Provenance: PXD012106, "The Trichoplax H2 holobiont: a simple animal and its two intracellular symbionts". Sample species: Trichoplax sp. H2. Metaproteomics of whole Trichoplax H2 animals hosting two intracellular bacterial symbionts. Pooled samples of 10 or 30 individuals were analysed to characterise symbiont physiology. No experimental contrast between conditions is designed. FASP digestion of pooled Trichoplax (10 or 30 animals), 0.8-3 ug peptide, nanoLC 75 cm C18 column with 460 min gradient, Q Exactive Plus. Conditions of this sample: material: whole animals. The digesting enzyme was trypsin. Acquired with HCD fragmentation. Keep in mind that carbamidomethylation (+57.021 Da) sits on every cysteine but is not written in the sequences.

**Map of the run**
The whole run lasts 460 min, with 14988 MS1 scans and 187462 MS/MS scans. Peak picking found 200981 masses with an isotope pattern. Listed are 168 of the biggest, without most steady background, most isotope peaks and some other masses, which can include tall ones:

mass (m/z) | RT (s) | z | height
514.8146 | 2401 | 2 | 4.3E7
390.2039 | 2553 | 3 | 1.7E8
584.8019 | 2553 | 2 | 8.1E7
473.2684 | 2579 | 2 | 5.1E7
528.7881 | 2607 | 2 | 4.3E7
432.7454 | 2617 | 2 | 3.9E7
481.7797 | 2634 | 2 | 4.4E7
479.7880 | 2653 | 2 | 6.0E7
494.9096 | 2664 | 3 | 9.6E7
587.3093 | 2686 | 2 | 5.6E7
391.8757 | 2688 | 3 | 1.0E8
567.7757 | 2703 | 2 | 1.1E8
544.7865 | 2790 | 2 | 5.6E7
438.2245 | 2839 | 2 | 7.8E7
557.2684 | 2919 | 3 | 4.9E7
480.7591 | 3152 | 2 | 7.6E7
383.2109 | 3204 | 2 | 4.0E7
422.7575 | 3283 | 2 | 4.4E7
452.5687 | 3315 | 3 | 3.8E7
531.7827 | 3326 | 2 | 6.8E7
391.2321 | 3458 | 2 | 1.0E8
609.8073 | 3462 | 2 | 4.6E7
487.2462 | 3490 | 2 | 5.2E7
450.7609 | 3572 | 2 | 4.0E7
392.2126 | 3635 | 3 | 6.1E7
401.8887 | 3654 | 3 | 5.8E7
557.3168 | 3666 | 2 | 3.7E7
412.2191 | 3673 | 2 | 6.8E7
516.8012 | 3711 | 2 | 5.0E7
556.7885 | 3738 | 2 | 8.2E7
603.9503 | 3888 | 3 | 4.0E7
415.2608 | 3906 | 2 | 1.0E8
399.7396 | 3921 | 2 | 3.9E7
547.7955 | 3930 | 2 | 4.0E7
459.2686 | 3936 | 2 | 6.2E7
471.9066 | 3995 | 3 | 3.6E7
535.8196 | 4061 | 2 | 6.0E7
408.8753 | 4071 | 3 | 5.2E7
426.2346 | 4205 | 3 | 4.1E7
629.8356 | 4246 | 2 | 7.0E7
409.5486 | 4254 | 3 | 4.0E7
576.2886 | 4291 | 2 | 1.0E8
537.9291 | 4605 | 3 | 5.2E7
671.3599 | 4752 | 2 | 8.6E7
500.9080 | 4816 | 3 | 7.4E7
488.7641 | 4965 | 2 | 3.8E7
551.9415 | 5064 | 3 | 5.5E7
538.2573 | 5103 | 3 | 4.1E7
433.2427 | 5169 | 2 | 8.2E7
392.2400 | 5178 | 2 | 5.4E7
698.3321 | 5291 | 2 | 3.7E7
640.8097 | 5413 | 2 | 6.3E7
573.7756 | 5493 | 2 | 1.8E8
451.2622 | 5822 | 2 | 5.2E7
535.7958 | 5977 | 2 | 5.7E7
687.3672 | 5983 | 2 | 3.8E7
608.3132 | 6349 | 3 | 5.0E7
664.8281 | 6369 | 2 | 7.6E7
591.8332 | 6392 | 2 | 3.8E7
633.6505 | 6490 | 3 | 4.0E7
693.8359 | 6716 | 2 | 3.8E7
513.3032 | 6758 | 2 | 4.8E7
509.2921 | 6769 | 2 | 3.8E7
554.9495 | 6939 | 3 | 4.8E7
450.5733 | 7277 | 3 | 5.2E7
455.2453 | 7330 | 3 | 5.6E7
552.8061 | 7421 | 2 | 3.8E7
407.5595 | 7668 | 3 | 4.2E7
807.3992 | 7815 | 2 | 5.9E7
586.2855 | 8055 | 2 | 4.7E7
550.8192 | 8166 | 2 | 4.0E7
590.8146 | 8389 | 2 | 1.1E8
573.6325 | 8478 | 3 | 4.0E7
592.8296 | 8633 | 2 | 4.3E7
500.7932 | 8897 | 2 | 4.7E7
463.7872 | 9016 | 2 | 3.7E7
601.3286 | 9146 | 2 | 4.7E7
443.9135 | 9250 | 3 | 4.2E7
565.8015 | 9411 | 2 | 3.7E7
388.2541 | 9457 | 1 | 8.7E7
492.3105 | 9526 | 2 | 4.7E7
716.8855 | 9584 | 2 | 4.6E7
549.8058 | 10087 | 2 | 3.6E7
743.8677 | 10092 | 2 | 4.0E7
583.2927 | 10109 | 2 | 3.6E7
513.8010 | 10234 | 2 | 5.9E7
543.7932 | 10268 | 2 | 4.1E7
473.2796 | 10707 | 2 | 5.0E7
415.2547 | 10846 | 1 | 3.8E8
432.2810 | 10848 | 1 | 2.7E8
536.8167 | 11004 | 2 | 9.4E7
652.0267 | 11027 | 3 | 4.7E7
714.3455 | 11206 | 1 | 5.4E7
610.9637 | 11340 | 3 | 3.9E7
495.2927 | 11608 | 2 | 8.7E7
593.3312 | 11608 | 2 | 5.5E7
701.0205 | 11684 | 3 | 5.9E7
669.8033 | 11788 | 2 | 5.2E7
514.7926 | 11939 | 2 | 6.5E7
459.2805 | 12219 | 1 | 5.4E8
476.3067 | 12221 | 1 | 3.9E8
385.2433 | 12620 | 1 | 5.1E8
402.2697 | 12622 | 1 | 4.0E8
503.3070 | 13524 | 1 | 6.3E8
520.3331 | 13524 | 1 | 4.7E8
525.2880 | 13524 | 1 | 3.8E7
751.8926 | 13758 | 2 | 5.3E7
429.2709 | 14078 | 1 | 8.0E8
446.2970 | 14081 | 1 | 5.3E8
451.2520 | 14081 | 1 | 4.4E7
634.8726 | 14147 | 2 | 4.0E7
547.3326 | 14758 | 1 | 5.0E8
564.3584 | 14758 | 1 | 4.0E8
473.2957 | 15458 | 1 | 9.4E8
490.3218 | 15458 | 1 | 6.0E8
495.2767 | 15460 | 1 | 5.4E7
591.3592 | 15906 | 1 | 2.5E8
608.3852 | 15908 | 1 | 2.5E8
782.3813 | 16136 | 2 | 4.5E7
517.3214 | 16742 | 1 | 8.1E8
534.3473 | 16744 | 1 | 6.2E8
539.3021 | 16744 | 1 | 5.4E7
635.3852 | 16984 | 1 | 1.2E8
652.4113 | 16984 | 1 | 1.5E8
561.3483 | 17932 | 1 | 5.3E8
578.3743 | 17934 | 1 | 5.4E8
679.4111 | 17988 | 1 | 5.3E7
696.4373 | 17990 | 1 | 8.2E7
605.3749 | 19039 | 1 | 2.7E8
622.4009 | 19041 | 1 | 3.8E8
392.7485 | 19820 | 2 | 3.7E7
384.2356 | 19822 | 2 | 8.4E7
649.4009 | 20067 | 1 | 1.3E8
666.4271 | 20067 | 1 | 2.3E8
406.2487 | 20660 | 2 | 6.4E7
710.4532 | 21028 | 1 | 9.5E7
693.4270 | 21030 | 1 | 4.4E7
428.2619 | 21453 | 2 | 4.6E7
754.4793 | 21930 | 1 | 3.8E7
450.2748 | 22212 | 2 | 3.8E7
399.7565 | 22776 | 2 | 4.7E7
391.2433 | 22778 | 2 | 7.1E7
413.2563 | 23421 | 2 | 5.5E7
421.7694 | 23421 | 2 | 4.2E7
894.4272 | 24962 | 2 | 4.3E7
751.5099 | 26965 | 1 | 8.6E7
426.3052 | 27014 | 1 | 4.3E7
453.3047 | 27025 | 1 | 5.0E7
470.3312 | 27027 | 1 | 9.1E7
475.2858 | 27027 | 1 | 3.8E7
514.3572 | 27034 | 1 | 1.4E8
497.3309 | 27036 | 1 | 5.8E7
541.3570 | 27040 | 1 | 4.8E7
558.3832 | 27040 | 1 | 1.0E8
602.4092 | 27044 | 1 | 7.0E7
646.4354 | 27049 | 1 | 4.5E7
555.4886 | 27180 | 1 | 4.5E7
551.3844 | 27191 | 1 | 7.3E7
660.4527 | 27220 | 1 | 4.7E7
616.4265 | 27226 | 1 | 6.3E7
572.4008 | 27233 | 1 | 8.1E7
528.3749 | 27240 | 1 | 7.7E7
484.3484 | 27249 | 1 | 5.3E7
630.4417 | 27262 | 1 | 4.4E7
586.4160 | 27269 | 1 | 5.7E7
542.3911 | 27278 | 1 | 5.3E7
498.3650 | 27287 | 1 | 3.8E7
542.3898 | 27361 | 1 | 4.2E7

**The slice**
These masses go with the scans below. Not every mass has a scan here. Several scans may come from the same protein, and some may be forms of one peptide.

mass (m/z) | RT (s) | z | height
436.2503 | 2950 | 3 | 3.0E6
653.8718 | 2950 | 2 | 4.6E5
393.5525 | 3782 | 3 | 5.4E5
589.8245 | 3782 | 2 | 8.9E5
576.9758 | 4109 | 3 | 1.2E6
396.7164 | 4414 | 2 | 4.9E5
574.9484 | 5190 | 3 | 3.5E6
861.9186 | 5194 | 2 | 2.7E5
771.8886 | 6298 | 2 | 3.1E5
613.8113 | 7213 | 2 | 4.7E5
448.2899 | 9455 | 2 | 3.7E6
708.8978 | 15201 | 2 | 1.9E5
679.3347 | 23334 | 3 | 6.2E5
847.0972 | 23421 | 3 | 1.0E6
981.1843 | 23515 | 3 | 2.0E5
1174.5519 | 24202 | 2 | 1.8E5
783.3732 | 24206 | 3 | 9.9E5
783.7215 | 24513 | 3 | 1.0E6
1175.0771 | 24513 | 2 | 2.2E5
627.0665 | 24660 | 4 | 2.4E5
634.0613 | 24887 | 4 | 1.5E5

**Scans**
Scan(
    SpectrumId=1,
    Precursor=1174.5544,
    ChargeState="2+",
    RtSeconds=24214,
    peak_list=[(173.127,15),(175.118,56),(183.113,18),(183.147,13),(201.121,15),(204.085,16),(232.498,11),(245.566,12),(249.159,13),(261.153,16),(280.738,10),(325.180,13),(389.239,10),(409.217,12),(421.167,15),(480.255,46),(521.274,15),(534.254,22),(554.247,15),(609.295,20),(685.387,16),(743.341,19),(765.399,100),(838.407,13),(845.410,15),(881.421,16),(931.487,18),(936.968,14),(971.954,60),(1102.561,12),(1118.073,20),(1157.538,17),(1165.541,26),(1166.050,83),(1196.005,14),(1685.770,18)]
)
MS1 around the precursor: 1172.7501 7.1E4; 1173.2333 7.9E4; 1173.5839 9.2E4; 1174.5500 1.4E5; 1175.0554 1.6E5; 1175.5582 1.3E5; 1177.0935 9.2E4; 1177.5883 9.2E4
Peak identities:
ion	m/z
y1	175.118
y3	409.217
y4	480.255
y5	609.295
y6	765.399
y12^2+	743.341
y16^2+	971.954
b4	534.254
a2	249.159
parent-H2O^2+	1165.541
internal LS-CO	173.127
internal LS-H2O	183.113
internal LS	201.121
internal YEQ	421.167
Interpretation: IYEQLSEFISEEDREAFSR
Reliability: high
Alternatives: none close
Protein: Uncharacterized protein (TRIADDRAFT_25019, B3RXU7, Trichoplax adhaerens)

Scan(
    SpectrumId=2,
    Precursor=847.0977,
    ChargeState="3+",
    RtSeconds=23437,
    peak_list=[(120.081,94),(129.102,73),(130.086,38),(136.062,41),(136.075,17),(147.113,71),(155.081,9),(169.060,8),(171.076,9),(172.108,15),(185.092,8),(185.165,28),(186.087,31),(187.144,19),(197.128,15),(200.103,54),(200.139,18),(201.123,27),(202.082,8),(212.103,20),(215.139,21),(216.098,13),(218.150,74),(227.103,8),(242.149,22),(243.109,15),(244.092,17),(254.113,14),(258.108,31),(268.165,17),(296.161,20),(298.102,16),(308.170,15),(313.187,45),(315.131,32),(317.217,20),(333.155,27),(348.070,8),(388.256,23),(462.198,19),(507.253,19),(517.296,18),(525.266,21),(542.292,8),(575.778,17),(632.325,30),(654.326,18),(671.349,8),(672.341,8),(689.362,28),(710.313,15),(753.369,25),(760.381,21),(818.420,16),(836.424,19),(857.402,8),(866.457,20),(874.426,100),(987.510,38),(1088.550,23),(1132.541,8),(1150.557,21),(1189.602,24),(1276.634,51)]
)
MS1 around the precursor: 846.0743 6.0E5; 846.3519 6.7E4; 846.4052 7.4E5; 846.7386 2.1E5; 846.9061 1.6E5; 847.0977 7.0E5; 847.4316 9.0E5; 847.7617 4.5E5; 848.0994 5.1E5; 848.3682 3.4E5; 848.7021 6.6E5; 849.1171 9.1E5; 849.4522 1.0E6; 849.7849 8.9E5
Peak identities:
ion	m/z
y1	147.113
y2	218.150
y3	317.217
y4	388.256
y5	517.296
y6	632.325
y7	760.381
y8	874.426
y9	987.510
y10	1088.550
y11	1189.602
y12	1276.634
b2	200.103
b3	313.187
b5	542.292
b6	689.362
b7	836.424
b10	1150.557
y1-H2O	129.102
y1-NH3	130.086
y2-H2O	200.139
y2-NH3	201.123
y8-NH3	857.402
b3-NH3	296.161
b5-NH3	525.266
b6-H2O	671.349
b6-NH3	672.341
b7-H2O	818.420
b10-H2O	1132.541
a2	172.108
internal GQ	186.087
internal TL-CO	187.144
internal TL-H2O	197.128
internal TL	215.139
internal QD-CO	216.098
internal LQ	242.149
internal NQ	243.109
internal QD	244.092
internal QE	258.108
internal GQE	315.131
internal FGQ	333.155
internal FGQE	462.198
Imm-F	120.081
Interpretation: QALQTFFGQEISTTLNQDEAVAK
Reliability: very high
Alternatives: none close
Protein: Uncharacterized protein (TRIADDRAFT_25019, B3RXU7, Trichoplax adhaerens)

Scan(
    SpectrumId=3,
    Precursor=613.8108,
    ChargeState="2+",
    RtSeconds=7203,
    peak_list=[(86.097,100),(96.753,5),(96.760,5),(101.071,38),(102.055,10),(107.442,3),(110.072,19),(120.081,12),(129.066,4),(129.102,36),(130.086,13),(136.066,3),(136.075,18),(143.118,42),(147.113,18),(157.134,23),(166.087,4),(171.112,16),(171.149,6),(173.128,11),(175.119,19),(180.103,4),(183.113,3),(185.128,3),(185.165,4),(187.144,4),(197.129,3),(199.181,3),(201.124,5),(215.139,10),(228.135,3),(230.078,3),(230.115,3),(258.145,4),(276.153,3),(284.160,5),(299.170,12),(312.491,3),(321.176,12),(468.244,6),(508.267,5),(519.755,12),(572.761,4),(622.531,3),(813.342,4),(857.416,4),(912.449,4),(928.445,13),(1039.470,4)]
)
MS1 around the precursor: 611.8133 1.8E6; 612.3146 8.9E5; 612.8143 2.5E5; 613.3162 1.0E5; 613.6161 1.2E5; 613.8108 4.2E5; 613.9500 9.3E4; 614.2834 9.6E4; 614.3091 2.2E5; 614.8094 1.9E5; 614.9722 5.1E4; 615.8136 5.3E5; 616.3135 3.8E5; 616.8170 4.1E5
Peak identities:
ion	m/z
y1	147.113
y3	321.176
y4	468.244
y7	857.416
y8	928.445
b2	171.112
b3	299.170
y1-H2O	129.102
y1-NH3	130.086
y9-H2O^2+	519.755
a2	143.118
Imm-Q	101.071
Imm-F	120.081
Interpretation: AVQANQFFSSK
Reliability: very high
Alternatives: none close
Protein: ERAD-associated E3 ubiquitin-protein ligase component HRD3A (TRIADDRAFT_55171, B3RU64, Trichoplax adhaerens)

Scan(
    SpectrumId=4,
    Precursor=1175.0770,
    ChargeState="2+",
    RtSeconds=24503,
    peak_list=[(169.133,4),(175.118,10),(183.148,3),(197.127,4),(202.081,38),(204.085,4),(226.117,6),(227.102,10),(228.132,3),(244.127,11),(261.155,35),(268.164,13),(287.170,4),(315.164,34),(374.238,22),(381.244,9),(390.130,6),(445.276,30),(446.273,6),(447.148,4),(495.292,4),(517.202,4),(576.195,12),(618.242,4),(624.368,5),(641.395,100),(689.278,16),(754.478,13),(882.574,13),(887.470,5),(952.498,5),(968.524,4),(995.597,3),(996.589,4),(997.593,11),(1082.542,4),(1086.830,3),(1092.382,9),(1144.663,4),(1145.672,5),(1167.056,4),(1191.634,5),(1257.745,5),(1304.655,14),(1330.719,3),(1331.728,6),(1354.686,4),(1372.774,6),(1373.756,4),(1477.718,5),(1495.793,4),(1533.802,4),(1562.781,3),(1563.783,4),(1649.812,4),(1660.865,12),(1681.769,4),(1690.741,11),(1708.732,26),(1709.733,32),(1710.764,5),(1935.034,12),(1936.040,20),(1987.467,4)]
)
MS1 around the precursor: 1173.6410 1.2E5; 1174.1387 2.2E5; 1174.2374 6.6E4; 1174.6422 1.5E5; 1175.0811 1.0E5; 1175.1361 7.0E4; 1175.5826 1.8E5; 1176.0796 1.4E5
Peak identities:
ion	m/z
y2	261.155
y3	374.238
y4	445.276
y6	641.395
y7	754.478
y8	882.574
y9	997.593
y10	1144.663
y11	1257.745
y12	1372.774
y14	1660.865
y15^2+	887.470
b4	447.148
b5	576.195
b6	689.278
b9	1092.382
b14	1708.732
y2-NH3	244.127
y6-NH3	624.368
b14-H2O	1690.741
internal PV-CO	169.133
internal PV	197.127
internal LN	228.132
internal PVA	268.164
internal IPVA	381.244
internal MEE	390.130
internal PVALN	495.292
internal LCQD	517.202
y10 13C	1145.672
b14 13C	1709.733
Interpretation: ADMEELCQDLFDKIPVALNK
Reliability: very high
Alternatives: none close
Protein: Uncharacterized protein (TRIADDRAFT_25019, B3RXU7, Trichoplax adhaerens)

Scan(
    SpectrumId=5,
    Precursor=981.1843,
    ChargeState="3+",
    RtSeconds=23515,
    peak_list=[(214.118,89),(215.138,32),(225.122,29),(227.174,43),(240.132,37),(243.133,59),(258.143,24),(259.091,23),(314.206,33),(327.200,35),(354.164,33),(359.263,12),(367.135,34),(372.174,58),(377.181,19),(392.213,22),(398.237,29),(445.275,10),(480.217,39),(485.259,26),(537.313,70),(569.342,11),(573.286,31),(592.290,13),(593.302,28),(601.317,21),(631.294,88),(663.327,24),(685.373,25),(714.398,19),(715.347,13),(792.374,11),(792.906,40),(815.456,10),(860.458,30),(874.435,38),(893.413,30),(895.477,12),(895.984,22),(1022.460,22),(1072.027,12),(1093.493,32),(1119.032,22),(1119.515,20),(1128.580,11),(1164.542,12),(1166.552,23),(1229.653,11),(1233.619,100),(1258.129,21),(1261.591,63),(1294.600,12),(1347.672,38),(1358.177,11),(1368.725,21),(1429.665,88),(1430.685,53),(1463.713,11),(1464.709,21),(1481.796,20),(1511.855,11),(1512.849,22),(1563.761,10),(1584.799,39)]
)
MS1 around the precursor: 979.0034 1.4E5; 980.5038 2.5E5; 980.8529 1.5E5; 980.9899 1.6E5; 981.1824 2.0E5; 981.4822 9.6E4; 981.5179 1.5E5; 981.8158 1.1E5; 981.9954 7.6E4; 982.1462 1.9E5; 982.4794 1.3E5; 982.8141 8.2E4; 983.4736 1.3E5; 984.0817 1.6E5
Peak identities:
ion	m/z
y4	392.213
y6	592.290
y7	663.327
y8	792.374
y9	893.413
y10	1022.460
y11	1093.493
y12	1164.542
y13	1261.591
y13^2+	631.294
y15	1429.665
y15^2+	715.347
y21^2+	1072.027
y22^2+	1128.580
b2	227.174
b3	314.206
b6	685.373
b13	1511.855
internal APA	240.132
internal LEE-H2O	354.164
internal LEE	372.174
internal LEEI	485.259
b13 13C	1512.849
Interpretation: ILSLEEITLEEKLPAPAAETEAEASTGK with an M+1 precursor
Reliability: very high
Alternatives: none close
Protein: Uncharacterized protein (TRIADDRAFT_25019, B3RXU7, Trichoplax adhaerens)

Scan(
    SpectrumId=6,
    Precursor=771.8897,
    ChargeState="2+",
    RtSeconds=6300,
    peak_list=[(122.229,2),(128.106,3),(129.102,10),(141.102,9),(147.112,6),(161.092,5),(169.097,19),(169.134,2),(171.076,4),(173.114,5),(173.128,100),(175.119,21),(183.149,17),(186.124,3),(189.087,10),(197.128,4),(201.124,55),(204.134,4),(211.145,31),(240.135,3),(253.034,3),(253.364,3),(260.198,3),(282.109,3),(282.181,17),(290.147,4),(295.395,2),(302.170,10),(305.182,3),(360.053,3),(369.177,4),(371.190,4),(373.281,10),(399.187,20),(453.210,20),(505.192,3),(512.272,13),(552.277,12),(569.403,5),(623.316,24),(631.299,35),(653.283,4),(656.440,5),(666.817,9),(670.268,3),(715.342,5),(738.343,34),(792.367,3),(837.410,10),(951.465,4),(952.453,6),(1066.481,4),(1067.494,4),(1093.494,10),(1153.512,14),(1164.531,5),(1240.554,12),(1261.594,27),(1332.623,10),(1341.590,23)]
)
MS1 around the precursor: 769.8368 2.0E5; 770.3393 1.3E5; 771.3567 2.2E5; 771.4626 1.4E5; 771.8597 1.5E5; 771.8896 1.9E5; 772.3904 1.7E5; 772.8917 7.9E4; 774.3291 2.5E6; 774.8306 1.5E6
Peak identities:
ion	m/z
y1	147.112
y2	204.134
y3	305.182
y8	792.367
y11	1093.494
y12	1164.531
y13	1261.594
y13^2+	631.299
y14	1332.623
y14^2+	666.817
y15^2+	715.342
b2	211.145
b3	282.181
b10	951.465
y1-H2O	129.102
y2-H2O	186.124
a2	183.149
internal APA	240.135
internal PAAE	369.177
Interpretation: LPAPAAETEAEASTGK
Reliability: very high
Alternatives: none close
Protein: Uncharacterized protein (TRIADDRAFT_25019, B3RXU7, Trichoplax adhaerens)
Likely also present: TVTSSDNVDAVYDR [z=2] - y1 175.119, b2 201.124, y2 290.147, b3 302.170, y3 453.210, y4 552.277, y5 623.316, y6 738.343, y7 837.410, y9 1066.481, y10 1153.512, y12 1341.590

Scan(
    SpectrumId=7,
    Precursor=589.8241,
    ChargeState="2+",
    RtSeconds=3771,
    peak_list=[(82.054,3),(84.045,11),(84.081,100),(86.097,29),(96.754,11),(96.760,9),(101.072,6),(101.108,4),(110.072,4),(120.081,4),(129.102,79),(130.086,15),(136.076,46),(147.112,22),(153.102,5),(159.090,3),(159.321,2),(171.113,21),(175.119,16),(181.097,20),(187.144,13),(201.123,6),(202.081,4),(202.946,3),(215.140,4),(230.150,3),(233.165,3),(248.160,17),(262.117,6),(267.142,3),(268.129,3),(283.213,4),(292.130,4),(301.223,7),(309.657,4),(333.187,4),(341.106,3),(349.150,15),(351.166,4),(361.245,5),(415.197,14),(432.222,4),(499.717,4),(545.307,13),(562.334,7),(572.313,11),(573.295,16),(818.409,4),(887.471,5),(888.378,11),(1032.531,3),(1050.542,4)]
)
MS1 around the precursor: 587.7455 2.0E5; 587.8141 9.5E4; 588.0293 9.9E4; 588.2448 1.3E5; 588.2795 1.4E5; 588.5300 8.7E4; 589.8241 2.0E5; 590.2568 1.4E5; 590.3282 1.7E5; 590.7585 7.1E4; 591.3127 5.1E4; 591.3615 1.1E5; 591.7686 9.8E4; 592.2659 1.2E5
Peak identities:
ion	m/z
y1	147.112
y2	248.160
y3	361.245
y8	887.471
y9	1050.542
b7	818.409
b9	1032.531
y1-H2O	129.102
y1-NH3	130.086
y2-H2O	230.150
b6-H2O^2+	351.166
a1	101.108
Imm-K-NH3	84.081
Imm-L/I	86.097
Imm-Y	136.076
Interpretation: KYDNPTVLTK
Reliability: high
Alternatives: none close
Protein: Uncharacterized protein (TRIADDRAFT_25019, B3RXU7, Trichoplax adhaerens)

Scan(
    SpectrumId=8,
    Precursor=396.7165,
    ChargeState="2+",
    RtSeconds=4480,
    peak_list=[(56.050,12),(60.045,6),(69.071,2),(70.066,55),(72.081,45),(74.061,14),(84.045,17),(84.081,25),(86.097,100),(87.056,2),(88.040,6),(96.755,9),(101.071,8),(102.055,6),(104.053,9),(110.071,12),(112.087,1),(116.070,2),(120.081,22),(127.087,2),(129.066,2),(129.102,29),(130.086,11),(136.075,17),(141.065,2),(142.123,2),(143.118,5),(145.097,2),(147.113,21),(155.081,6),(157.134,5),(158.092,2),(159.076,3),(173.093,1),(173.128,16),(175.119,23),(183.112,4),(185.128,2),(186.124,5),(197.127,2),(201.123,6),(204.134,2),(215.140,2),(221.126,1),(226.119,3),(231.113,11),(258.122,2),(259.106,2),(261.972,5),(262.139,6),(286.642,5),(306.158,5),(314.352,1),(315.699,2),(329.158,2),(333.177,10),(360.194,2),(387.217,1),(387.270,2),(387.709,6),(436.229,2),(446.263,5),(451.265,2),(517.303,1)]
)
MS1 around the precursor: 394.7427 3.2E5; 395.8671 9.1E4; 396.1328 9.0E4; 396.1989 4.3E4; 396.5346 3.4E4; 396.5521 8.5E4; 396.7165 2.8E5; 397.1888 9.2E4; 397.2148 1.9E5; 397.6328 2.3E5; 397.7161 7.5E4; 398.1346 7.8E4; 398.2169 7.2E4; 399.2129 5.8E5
Peak identities:
ion	m/z
y1	147.113
y2	262.139
y3	333.177
y4	446.263
y5	517.303
y1-H2O	129.102
y1-NH3	130.086
b2-H2O	258.122
b2-NH3	259.106
b3-H2O	329.158
a1	101.071
parent-H2O^2+	387.709
Imm-Q-NH3	84.045
Imm-K-NH3	84.081
Imm-L/I	86.097
Imm-D	88.040
Imm-F	120.081
Interpretation: QFAIADK
Reliability: high
Alternatives: none close
Protein: Uncharacterized protein (TRIADDRAFT_25019, B3RXU7, Trichoplax adhaerens)

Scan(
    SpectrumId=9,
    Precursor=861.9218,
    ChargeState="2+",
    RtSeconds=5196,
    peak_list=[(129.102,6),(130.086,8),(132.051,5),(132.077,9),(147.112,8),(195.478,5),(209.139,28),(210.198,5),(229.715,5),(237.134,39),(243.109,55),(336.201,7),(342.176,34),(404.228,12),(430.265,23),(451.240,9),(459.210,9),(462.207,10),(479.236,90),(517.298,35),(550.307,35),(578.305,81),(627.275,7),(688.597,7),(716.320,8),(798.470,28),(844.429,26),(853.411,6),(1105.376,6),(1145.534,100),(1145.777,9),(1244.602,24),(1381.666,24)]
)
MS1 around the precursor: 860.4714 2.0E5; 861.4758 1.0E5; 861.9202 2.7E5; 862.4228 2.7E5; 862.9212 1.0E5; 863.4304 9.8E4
Peak identities:
ion	m/z
y1	147.112
y4	430.265
y5	517.298
y11	1145.534
y12	1244.602
y13	1381.666
b2	243.109
b3	342.176
b4	479.236
b5	578.305
y1-H2O	129.102
y1-NH3	130.086
b4-NH3	462.207
a4	451.240
a5	550.307
parent-NH3^2+	853.411
internal VH-CO	209.139
internal VH	237.134
internal VHV	336.201
Interpretation: NQVHVPDAETDSPSVK
Reliability: high
Alternatives: none close
Protein: Uncharacterized protein (TRIADDRAFT_25019, B3RXU7, Trichoplax adhaerens)

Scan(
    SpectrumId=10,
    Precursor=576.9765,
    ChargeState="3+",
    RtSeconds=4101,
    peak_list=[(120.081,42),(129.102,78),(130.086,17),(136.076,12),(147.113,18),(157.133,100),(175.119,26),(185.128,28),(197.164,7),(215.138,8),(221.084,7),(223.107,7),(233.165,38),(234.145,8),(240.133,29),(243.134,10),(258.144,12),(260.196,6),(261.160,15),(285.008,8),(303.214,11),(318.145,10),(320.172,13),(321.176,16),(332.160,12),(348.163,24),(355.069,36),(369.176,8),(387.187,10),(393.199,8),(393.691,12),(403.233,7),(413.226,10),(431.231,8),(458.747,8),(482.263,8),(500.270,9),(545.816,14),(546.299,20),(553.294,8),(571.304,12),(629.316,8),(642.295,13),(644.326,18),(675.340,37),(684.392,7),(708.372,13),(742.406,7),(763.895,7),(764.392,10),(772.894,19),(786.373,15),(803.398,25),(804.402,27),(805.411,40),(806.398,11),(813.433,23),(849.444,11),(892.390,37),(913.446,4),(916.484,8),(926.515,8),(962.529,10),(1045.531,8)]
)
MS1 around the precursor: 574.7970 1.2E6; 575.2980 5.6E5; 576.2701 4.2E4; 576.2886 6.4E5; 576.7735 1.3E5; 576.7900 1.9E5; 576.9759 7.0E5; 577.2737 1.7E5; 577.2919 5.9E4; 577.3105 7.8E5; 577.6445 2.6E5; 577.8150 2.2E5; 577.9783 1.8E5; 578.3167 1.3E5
Peak identities:
ion	m/z
y1	147.113
y2	303.214
y4	546.299
y5	675.340
y6	803.398
y7	916.484
y7^2+	458.747
y8	1045.531
y10^2+	644.326
y11^2+	708.372
y12^2+	772.894
b2	185.128
b5	571.304
b6	684.392
b7	813.433
b8	926.515
y1-H2O	129.102
y1-NH3	130.086
y6-NH3	786.373
y6-H2O^2+	393.199
y6-NH3^2+	393.691
y12-H2O^2+	763.895
y12-NH3^2+	764.392
b5-H2O	553.294
a2	157.133
internal EKE-H2O	369.176
internal EKE	387.187
internal IEKE	500.270
Interpretation: AIEKELEIQENERK
Reliability: very high
Alternatives: none close
Protein: Uncharacterized protein (TRIADDRAFT_25019, B3RXU7, Trichoplax adhaerens)

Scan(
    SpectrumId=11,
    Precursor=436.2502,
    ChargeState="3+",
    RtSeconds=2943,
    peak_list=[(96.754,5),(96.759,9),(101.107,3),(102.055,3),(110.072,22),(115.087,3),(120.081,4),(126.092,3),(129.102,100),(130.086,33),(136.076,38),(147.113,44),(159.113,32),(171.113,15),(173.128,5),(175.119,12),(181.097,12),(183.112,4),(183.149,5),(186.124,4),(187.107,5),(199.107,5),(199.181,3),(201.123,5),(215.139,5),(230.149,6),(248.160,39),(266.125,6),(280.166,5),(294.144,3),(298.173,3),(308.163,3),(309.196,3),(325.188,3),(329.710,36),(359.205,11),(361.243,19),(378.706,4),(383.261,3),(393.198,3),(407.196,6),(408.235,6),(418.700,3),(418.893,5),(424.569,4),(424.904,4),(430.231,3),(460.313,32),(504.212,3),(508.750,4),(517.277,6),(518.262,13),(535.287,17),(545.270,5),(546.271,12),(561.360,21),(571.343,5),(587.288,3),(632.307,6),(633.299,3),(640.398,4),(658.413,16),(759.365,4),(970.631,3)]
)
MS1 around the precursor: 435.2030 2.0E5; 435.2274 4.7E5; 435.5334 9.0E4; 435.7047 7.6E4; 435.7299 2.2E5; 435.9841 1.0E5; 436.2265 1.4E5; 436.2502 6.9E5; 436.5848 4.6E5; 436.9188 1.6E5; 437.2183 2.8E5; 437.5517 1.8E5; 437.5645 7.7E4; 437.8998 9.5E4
Against scan 7, the neutral mass is about 128.10 Da heavier. Shared peaks include scan 7's y1, y2 and y3.
Peak identities:
ion	m/z
y1	147.113
y2	248.160
y3	361.243
y4	460.313
y5	561.360
y6	658.413
y6^2+	329.710
b2^2+	129.102
b4	535.287
y1-NH3	130.086
y2-H2O	230.149
y6-H2O	640.398
b4-H2O	517.277
b4-NH3	518.262
b5-NH3	632.307
a1	101.107
internal PT-CO	171.113
internal TV-CO	173.128
internal PT-H2O	181.097
internal TV-H2O	183.112
internal PT	199.107
internal TV	201.123
internal LT	215.139
internal PTV-H2O	280.166
internal PTV	298.173
Imm-Y	136.076
Interpretation: KKYDNPTVLTK
Reliability: very high
Alternatives: none close
Protein: Uncharacterized protein (TRIADDRAFT_25019, B3RXU7, Trichoplax adhaerens)

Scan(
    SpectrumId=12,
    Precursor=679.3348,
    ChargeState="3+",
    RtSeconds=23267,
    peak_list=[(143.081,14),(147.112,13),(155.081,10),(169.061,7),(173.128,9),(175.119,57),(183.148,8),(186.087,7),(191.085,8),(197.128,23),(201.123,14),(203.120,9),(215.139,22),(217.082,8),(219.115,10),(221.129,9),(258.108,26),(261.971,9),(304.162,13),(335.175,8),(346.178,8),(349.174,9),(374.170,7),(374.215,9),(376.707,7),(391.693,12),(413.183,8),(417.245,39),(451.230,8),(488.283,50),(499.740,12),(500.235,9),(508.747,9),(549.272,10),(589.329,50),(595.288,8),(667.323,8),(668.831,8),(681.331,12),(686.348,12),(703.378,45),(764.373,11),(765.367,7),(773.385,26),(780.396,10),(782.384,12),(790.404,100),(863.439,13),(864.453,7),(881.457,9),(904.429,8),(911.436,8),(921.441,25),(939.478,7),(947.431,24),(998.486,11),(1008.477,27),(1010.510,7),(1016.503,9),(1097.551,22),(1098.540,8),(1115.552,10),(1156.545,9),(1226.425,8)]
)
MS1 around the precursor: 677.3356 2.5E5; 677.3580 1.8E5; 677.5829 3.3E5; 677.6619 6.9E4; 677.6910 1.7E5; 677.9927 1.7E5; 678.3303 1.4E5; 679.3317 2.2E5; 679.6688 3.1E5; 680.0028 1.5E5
Peak identities:
ion	m/z
y1	175.119
y2	304.162
y3	417.245
y4	488.283
y5	589.329
y6	703.378
y7	790.404
y8	921.441
y9	1008.477
y14^2+	782.384
b2	197.128
b6	667.323
b7	780.396
b8	881.457
b10	1115.552
y6-NH3	686.348
y7-NH3	773.385
y8-NH3	904.429
y16-H2O^2+	911.436
b8-H2O	863.439
b9-H2O	1010.510
b10-H2O	1097.551
b10-H2O^2+	549.272
internal LT	215.139
internal PFE	374.170
internal PFEHGL	681.331
Interpretation: VPFEHGLTFSMSNTALER
Reliability: very high
Alternatives: none close
Protein: Uncharacterized protein (TRIADDRAFT_25019, B3RXU7, Trichoplax adhaerens)

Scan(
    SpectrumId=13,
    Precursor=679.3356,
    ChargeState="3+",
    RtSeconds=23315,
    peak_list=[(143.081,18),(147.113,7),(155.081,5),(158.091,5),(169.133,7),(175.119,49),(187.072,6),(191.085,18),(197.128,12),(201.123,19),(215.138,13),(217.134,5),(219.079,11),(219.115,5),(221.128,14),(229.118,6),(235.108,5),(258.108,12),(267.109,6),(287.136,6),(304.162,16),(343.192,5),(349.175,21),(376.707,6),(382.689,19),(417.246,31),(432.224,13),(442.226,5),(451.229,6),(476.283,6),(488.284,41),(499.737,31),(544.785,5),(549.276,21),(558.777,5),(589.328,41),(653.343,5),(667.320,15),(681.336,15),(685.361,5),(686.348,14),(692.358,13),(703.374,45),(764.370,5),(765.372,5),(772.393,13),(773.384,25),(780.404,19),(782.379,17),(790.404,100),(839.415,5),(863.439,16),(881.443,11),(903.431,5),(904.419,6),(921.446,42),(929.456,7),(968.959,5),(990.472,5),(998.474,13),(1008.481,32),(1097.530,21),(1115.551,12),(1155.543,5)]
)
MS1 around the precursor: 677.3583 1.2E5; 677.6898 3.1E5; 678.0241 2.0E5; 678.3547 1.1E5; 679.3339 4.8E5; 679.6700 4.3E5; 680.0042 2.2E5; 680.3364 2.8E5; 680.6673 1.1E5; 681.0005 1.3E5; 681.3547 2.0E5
The same precursor as scan 12. Shared peaks include that scan's y3, y4, y5, y6, y7, y8, y9 and y14^2+.
Peak identities:
ion	m/z
y1	175.119
y2	304.162
y3	417.246
y4	488.284
y5	589.328
y6	703.374
y7	790.404
y8	921.446
y9	1008.481
y10	1155.543
y14^2+	782.379
y17^2+	968.959
b2	197.128
b6	667.320
b7	780.404
b8	881.443
b10	1115.551
y1-NH3	158.091
y2-NH3	287.136
y6-H2O	685.361
y6-NH3	686.348
y7-H2O	772.393
y7-NH3	773.384
y8-H2O	903.431
y8-NH3	904.419
y9-H2O	990.472
b8-H2O	863.439
b8-H2O^2+	432.224
b10-H2O^2+	549.276
a2	169.133
internal SM-CO	191.085
internal LT	215.138
internal SM	219.079
internal FS	235.108
internal EH	267.109
internal PFEHGL	681.336
Interpretation: VPFEHGLTFSMSNTALER
Reliability: very high
Alternatives: none close
Protein: Uncharacterized protein (TRIADDRAFT_25019, B3RXU7, Trichoplax adhaerens)

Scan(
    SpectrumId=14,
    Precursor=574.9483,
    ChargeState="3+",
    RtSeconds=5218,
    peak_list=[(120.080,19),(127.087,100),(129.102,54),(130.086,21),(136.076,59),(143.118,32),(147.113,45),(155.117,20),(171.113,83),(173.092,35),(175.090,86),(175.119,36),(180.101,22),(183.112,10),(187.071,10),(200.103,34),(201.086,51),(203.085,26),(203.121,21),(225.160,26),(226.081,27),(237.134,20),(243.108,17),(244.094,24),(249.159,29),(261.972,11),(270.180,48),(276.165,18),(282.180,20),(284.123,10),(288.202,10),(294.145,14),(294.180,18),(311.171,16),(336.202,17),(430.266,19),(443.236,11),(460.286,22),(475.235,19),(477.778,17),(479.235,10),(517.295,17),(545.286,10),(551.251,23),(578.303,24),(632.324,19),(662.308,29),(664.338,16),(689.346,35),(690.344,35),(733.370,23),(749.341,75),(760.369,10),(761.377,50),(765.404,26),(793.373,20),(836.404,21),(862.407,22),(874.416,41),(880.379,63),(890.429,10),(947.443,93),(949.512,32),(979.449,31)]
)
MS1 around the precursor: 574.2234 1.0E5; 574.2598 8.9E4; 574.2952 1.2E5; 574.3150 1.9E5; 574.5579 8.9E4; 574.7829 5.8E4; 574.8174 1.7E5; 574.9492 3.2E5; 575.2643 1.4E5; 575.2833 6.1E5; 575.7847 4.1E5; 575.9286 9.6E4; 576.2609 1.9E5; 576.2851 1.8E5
The same neutral mass as scan 9, in a different charge state and at about the same time. Shared peaks include that scan's b2, b4, b5, y1, y4 and y5.
Peak identities:
ion	m/z
y1	147.113
y4	430.266
y5	517.295
y6	632.324
y7	733.370
y8	862.407
b2	243.108
b4	479.235
b5	578.303
y1-H2O	129.102
y1-NH3	130.086
b2-NH3	226.081
Interpretation: NQVHVPDAETDSPSVK
Reliability: high
Alternatives: none close
Protein: Uncharacterized protein (TRIADDRAFT_25019, B3RXU7, Trichoplax adhaerens)

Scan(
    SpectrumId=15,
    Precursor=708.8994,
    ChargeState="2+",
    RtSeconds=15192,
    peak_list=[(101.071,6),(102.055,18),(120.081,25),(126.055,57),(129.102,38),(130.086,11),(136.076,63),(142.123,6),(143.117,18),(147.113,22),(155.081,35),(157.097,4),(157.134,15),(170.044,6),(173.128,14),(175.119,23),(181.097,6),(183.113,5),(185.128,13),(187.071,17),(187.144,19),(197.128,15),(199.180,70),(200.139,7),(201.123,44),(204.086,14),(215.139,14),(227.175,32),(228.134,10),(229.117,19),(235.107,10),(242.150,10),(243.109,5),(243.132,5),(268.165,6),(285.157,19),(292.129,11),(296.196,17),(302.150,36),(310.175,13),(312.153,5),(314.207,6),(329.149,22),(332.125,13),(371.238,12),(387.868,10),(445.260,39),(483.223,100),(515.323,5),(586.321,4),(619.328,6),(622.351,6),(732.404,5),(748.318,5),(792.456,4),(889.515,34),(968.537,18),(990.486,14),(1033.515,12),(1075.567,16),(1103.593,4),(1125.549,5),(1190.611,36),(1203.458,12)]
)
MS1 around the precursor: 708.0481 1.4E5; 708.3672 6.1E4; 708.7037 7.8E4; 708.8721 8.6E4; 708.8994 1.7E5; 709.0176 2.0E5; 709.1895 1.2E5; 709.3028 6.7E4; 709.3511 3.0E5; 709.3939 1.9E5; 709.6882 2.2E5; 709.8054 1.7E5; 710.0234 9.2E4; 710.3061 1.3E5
Peak identities:
ion	m/z
y1	147.113
y5	619.328
y6	732.404
y8	990.486
y10	1190.611
b2	227.175
b3	314.207
y1-H2O	129.102
y1-NH3	130.086
b3-H2O	296.196
a2	199.180
Imm-E	102.055
Interpretation: ILSLEEITLEEK
Reliability: high
Alternatives: none close
Protein: Uncharacterized protein (TRIADDRAFT_25019, B3RXU7, Trichoplax adhaerens)

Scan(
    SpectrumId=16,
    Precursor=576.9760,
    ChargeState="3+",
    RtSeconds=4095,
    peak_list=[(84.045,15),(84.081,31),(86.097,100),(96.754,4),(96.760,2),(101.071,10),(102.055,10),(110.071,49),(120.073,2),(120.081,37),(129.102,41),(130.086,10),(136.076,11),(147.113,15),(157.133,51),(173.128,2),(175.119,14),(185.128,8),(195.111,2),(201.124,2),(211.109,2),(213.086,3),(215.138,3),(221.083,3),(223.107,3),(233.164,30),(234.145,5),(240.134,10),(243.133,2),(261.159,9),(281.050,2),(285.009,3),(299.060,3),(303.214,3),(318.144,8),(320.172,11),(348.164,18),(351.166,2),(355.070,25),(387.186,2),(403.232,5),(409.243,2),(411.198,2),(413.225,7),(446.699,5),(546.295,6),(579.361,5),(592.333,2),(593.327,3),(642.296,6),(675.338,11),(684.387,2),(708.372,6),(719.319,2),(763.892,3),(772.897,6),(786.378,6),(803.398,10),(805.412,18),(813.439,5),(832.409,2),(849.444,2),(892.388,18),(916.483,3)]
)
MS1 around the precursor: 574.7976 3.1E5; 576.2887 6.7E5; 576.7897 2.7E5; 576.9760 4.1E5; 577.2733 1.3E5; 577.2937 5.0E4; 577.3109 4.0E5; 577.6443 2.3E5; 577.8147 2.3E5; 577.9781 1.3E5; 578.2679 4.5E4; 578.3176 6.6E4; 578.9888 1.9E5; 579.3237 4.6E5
Same precursor as scan 10 and at about the same time. Shared peaks include scan 10's y1, y2, y4, y5, y6, y7, y11^2+ and y12^2+.
Peak identities:
ion	m/z
y1	147.113
y2	303.214
y4	546.295
y5	675.338
y6	803.398
y7	916.483
y11^2+	708.372
y12^2+	772.897
b2	185.128
b6	684.387
b7	813.439
y1-H2O	129.102
y1-NH3	130.086
y6-NH3	786.378
y12-H2O^2+	763.892
a2	157.133
internal EKE	387.186
Imm-E-H2O	84.045
Imm-K-NH3	84.081
Imm-L/I	86.097
Imm-Q	101.071
Imm-E	102.055
Interpretation: AIEKELEIQENERK
Reliability: very high
Alternatives: none close
Protein: Uncharacterized protein (TRIADDRAFT_25019, B3RXU7, Trichoplax adhaerens)

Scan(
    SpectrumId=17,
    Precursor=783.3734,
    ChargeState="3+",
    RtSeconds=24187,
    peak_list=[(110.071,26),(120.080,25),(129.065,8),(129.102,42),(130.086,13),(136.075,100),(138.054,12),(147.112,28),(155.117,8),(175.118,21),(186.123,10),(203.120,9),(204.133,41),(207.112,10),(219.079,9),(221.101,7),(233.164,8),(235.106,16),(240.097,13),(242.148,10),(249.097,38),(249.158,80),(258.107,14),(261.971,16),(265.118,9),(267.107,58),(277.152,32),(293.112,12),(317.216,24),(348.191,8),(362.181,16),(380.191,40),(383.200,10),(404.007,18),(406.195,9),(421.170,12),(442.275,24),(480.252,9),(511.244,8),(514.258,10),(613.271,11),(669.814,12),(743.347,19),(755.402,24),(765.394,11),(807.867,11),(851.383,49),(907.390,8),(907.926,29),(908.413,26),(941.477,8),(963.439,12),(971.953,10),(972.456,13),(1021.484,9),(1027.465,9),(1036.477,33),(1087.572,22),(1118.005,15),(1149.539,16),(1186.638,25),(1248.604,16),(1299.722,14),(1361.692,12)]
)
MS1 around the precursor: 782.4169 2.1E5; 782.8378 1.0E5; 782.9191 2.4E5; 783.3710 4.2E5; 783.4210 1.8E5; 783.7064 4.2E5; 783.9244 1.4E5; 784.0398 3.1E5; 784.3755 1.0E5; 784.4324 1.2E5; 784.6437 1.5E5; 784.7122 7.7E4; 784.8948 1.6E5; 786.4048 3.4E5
The same neutral mass as scan 1, at another charge and at about the same time. The peaks in common include that scan's y1, y4, y6, y12^2+ and y16^2+.
Peak identities:
ion	m/z
y1	175.118
y4	480.252
y6	765.394
y6^2+	383.200
y10^2+	613.271
y11^2+	669.814
y12^2+	743.347
y13^2+	807.867
y14^2+	851.383
y15^2+	907.926
y16^2+	971.953
y17^2+	1036.477
y18^2+	1118.005
b2	277.152
b3	406.195
y16-NH3^2+	963.439
y17-H2O^2+	1027.465
a2	249.158
internal FIS	348.191
internal YEQ	421.170
Imm-F	120.080
Imm-Y	136.075
y16^2+ 13C	972.456
Interpretation: IYEQLSEFISEEDREAFSR
Reliability: very high
Alternatives: none close
Protein: Uncharacterized protein (TRIADDRAFT_25019, B3RXU7, Trichoplax adhaerens)

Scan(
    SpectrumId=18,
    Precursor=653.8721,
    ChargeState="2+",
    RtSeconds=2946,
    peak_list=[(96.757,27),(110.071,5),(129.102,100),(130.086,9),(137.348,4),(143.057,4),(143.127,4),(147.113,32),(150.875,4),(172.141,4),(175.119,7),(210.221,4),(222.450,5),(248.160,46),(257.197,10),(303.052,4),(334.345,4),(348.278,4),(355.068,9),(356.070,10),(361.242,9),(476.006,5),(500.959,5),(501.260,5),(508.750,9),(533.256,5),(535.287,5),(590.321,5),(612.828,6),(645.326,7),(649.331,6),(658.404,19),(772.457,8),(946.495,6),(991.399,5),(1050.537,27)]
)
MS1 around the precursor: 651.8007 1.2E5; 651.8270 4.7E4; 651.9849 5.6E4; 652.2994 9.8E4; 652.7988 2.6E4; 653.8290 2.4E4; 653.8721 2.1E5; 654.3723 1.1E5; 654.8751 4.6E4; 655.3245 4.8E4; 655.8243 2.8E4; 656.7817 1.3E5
The same neutral mass as scan 11, at another charge and at about the same time. The peaks in common include scan 11's b4, y1, y2, y3 and y6.
Peak identities:
ion	m/z
y1	147.113
y2	248.160
y3	361.242
y6	658.404
y7	772.457
y9	1050.537
b2	257.197
b4	535.287
b5	649.331
b8	946.495
y1-H2O	129.102
y1-NH3	130.086
Interpretation: KKYDNPTVLTK
Reliability: very high
Alternatives: none close
Protein: Uncharacterized protein (TRIADDRAFT_25019, B3RXU7, Trichoplax adhaerens)

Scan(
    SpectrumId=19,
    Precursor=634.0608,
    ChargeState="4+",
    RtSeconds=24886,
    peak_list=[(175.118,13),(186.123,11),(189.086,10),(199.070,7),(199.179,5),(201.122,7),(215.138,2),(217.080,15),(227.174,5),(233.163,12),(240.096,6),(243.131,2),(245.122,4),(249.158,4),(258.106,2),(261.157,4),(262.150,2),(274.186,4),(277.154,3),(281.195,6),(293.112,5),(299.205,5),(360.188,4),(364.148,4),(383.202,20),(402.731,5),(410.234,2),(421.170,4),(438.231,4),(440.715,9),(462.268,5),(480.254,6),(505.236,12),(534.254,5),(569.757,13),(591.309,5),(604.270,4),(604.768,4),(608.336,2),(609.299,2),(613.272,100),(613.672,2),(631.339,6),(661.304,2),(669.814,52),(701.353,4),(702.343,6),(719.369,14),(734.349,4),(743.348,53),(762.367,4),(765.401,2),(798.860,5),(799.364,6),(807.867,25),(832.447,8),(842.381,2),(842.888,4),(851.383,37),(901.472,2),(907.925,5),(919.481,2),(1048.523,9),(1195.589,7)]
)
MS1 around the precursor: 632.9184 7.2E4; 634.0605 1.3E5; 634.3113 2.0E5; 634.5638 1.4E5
Compared with scan 17, this peptide measures about 185.12 Da heavier. The peaks in common include scan 17's y6, y6^2+, y10^2+, y11^2+, y12^2+, y13^2+, y14^2+ and y15^2+. Shifted by that mass: that scan's b2 to 462.268 (b4 here), b3 to 591.309 (b5 here).
Peak identities:
ion	m/z
y1	175.118
y2	262.150
y4	480.254
y5	609.299
y6	765.401
y6^2+	383.202
y7^2+	440.715
y8^2+	505.236
y9^2+	569.757
y10^2+	613.272
y11^2+	669.814
y12^2+	743.348
y13^2+	807.867
y14^2+	851.383
y15^2+	907.925
b2	186.123
b3	299.205
b4	462.268
b5	591.309
b6	719.369
b6^2+	360.188
b7	832.447
b8	919.481
b9	1048.523
b10	1195.589
y2-NH3	245.122
y10-H2O^2+	604.270
y11-NH3^2+	661.304
y12-H2O^2+	734.349
y13-H2O^2+	798.860
y14-H2O^2+	842.381
b3-H2O	281.195
b6-H2O	701.353
b6-NH3	702.343
b8-H2O	901.472
internal SE-CO	189.086
internal SE-H2O	199.070
internal LS	201.122
internal SE	217.080
internal FI-CO	233.163
internal EQ-H2O	240.096
internal IY-CO	249.158
internal EQ	258.106
internal FI	261.157
internal IY	277.154
internal YE	293.112
internal SEF	364.148
internal YEQ	421.170
internal IYEQ	534.254
y10-H2O^2+ 13C	604.768
y13-H2O^2+ 13C	799.364
Interpretation: GKIYEQLSEFISEEDREAFSR
Reliability: very high
Alternatives: none close
Protein: Uncharacterized protein (TRIADDRAFT_25019, B3RXU7, Trichoplax adhaerens)

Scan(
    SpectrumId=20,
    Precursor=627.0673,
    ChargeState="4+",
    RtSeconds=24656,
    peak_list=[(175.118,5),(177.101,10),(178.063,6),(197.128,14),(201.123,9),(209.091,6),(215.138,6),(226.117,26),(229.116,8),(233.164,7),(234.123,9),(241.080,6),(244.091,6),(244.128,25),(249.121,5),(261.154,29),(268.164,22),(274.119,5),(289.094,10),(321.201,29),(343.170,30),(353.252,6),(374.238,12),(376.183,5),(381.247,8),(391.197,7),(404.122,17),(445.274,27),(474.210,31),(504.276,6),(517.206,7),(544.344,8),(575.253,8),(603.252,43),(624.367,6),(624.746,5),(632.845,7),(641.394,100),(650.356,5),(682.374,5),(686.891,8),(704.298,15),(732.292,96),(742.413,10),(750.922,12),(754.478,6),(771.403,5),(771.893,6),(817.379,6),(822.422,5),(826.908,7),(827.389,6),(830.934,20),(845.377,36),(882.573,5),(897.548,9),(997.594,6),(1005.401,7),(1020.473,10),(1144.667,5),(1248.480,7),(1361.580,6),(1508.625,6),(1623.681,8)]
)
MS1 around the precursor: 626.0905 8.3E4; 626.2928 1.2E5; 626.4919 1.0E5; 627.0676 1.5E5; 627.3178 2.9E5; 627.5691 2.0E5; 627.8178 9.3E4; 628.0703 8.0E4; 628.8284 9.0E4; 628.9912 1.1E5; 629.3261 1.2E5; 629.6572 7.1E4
Compared with scan 4, the neutral mass is about 156.10 Da heavier. Shared peaks include that scan's y2, y3, y4, y6, y7, y8, y9 and y10. Shifted by that mass: that scan's b4 to 603.252 (b5 here), b5 to 732.292 (b6 here), b6 to 845.377 (b7 here), b9 to 1248.480 (b10 here).
Peak identities:
ion	m/z
y2	261.154
y3	374.238
y4	445.274
y5	544.344
y6	641.394
y6^2+	321.201
y7	754.478
y8	882.573
y9	997.594
y10	1144.667
y12^2+	686.891
y13^2+	750.922
y14^2+	830.934
b3	343.170
b4	474.210
b5	603.252
b6	732.292
b7	845.377
b8	1005.401
b10	1248.480
b10^2+	624.746
b11	1361.580
b13	1623.681
y2-NH3	244.128
y6-NH3	624.367
y13-NH3^2+	742.413
y14-NH3^2+	822.422
a6	704.298
a7	817.379
internal PV	197.128
internal DL-CO	201.123
internal DL	229.116
internal QD	244.091
internal PVA	268.164
internal LC	274.119
internal CQ	289.094
internal DLF	376.183
internal IPVA	381.247
internal FDK	391.197
internal CQD	404.122
internal LFDK	504.276
internal LCQD	517.206
Interpretation: RADMEELCQDLFDKIPVALNK
Reliability: very high
Alternatives: none close
Protein: Uncharacterized protein (TRIADDRAFT_25019, B3RXU7, Trichoplax adhaerens)

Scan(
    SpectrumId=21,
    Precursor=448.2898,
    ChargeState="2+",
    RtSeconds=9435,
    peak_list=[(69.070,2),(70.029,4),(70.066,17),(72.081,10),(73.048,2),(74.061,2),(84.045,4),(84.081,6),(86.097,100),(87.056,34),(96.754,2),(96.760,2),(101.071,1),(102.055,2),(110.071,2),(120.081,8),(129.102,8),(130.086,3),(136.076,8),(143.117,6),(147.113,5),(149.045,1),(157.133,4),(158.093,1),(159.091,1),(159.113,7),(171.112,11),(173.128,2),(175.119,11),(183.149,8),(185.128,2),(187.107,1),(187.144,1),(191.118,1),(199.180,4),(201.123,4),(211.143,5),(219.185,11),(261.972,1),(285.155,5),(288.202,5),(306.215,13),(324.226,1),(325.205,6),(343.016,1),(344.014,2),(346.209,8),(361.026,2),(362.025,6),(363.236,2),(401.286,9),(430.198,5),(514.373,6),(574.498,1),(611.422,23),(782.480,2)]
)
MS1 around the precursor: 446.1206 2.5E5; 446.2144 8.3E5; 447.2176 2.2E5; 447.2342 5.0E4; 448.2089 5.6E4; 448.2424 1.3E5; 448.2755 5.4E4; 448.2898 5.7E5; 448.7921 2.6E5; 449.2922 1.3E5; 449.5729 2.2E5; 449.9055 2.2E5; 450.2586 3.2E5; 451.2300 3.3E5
Peak identities:
ion	m/z
y1	175.119
y2	288.202
y3	401.286
y4	514.373
y5	611.422
y5^2+	306.215
y6^2+	363.236
y7	782.480
b2	171.112
b3	285.155
y1-NH3	158.093
a2	143.117
internal PI-CO	183.149
internal PI	211.143
internal PIL	324.226
Imm-P	70.066
Imm-L/I	86.097
Imm-N	87.056
Interpretation: LGNPILLR
Reliability: very high
Alternatives: none close
Protein: Uncharacterized protein (TRIADDRAFT_25019, B3RXU7, Trichoplax adhaerens)

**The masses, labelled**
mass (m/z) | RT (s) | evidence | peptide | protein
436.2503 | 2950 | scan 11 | KKYDNPTVLTK | Uncharacterized protein (B3RXU7)
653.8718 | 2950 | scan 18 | KKYDNPTVLTK | Uncharacterized protein (B3RXU7)
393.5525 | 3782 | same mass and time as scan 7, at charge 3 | KYDNPTVLTK | Uncharacterized protein (B3RXU7)
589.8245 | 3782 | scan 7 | KYDNPTVLTK | Uncharacterized protein (B3RXU7)
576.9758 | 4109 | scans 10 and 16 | AIEKELEIQENERK | Uncharacterized protein (B3RXU7)
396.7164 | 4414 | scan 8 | QFAIADK | Uncharacterized protein (B3RXU7)
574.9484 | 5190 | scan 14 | NQVHVPDAETDSPSVK | Uncharacterized protein (B3RXU7)
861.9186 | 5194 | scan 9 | NQVHVPDAETDSPSVK | Uncharacterized protein (B3RXU7)
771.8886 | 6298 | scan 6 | LPAPAAETEAEASTGK | Uncharacterized protein (B3RXU7)
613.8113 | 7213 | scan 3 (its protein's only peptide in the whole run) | AVQANQFFSSK | ERAD-associated E3 ubiquitin-protein ligase component HRD3A (B3RU64) (rests on one peptide)
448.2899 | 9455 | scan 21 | LGNPILLR | Uncharacterized protein (B3RXU7)
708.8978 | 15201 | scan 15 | ILSLEEITLEEK | Uncharacterized protein (B3RXU7)
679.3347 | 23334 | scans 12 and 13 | VPFEHGLTFSMSNTALER | Uncharacterized protein (B3RXU7)
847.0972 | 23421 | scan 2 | QALQTFFGQEISTTLNQDEAVAK | Uncharacterized protein (B3RXU7)
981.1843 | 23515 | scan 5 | ILSLEEITLEEKLPAPAAETEAEASTGK with an M+1 precursor | Uncharacterized protein (B3RXU7)
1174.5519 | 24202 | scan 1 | IYEQLSEFISEEDREAFSR | Uncharacterized protein (B3RXU7)
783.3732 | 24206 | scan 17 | IYEQLSEFISEEDREAFSR | Uncharacterized protein (B3RXU7)
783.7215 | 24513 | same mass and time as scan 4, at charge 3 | ADMEELCQDLFDKIPVALNK | Uncharacterized protein (B3RXU7)
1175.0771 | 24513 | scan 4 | ADMEELCQDLFDKIPVALNK | Uncharacterized protein (B3RXU7)
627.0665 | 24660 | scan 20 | RADMEELCQDLFDKIPVALNK | Uncharacterized protein (B3RXU7)
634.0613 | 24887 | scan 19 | GKIYEQLSEFISEEDREAFSR | Uncharacterized protein (B3RXU7)

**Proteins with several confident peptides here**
- Scans 1, 2, 4, 5, 6, 7, 8, 9, 10, 11, 12, 13, 14, 15, 16, 17, 18, 19, 20 and 21: 15 peptides of Uncharacterized protein (TRIADDRAFT_25019, B3RXU7, Trichoplax adhaerens). These scans cover residues 304-324, 353-375, 392-398, 460-475, 485-512, 553-584, 604-624, 655-662 and 730-740 of its 816 residues.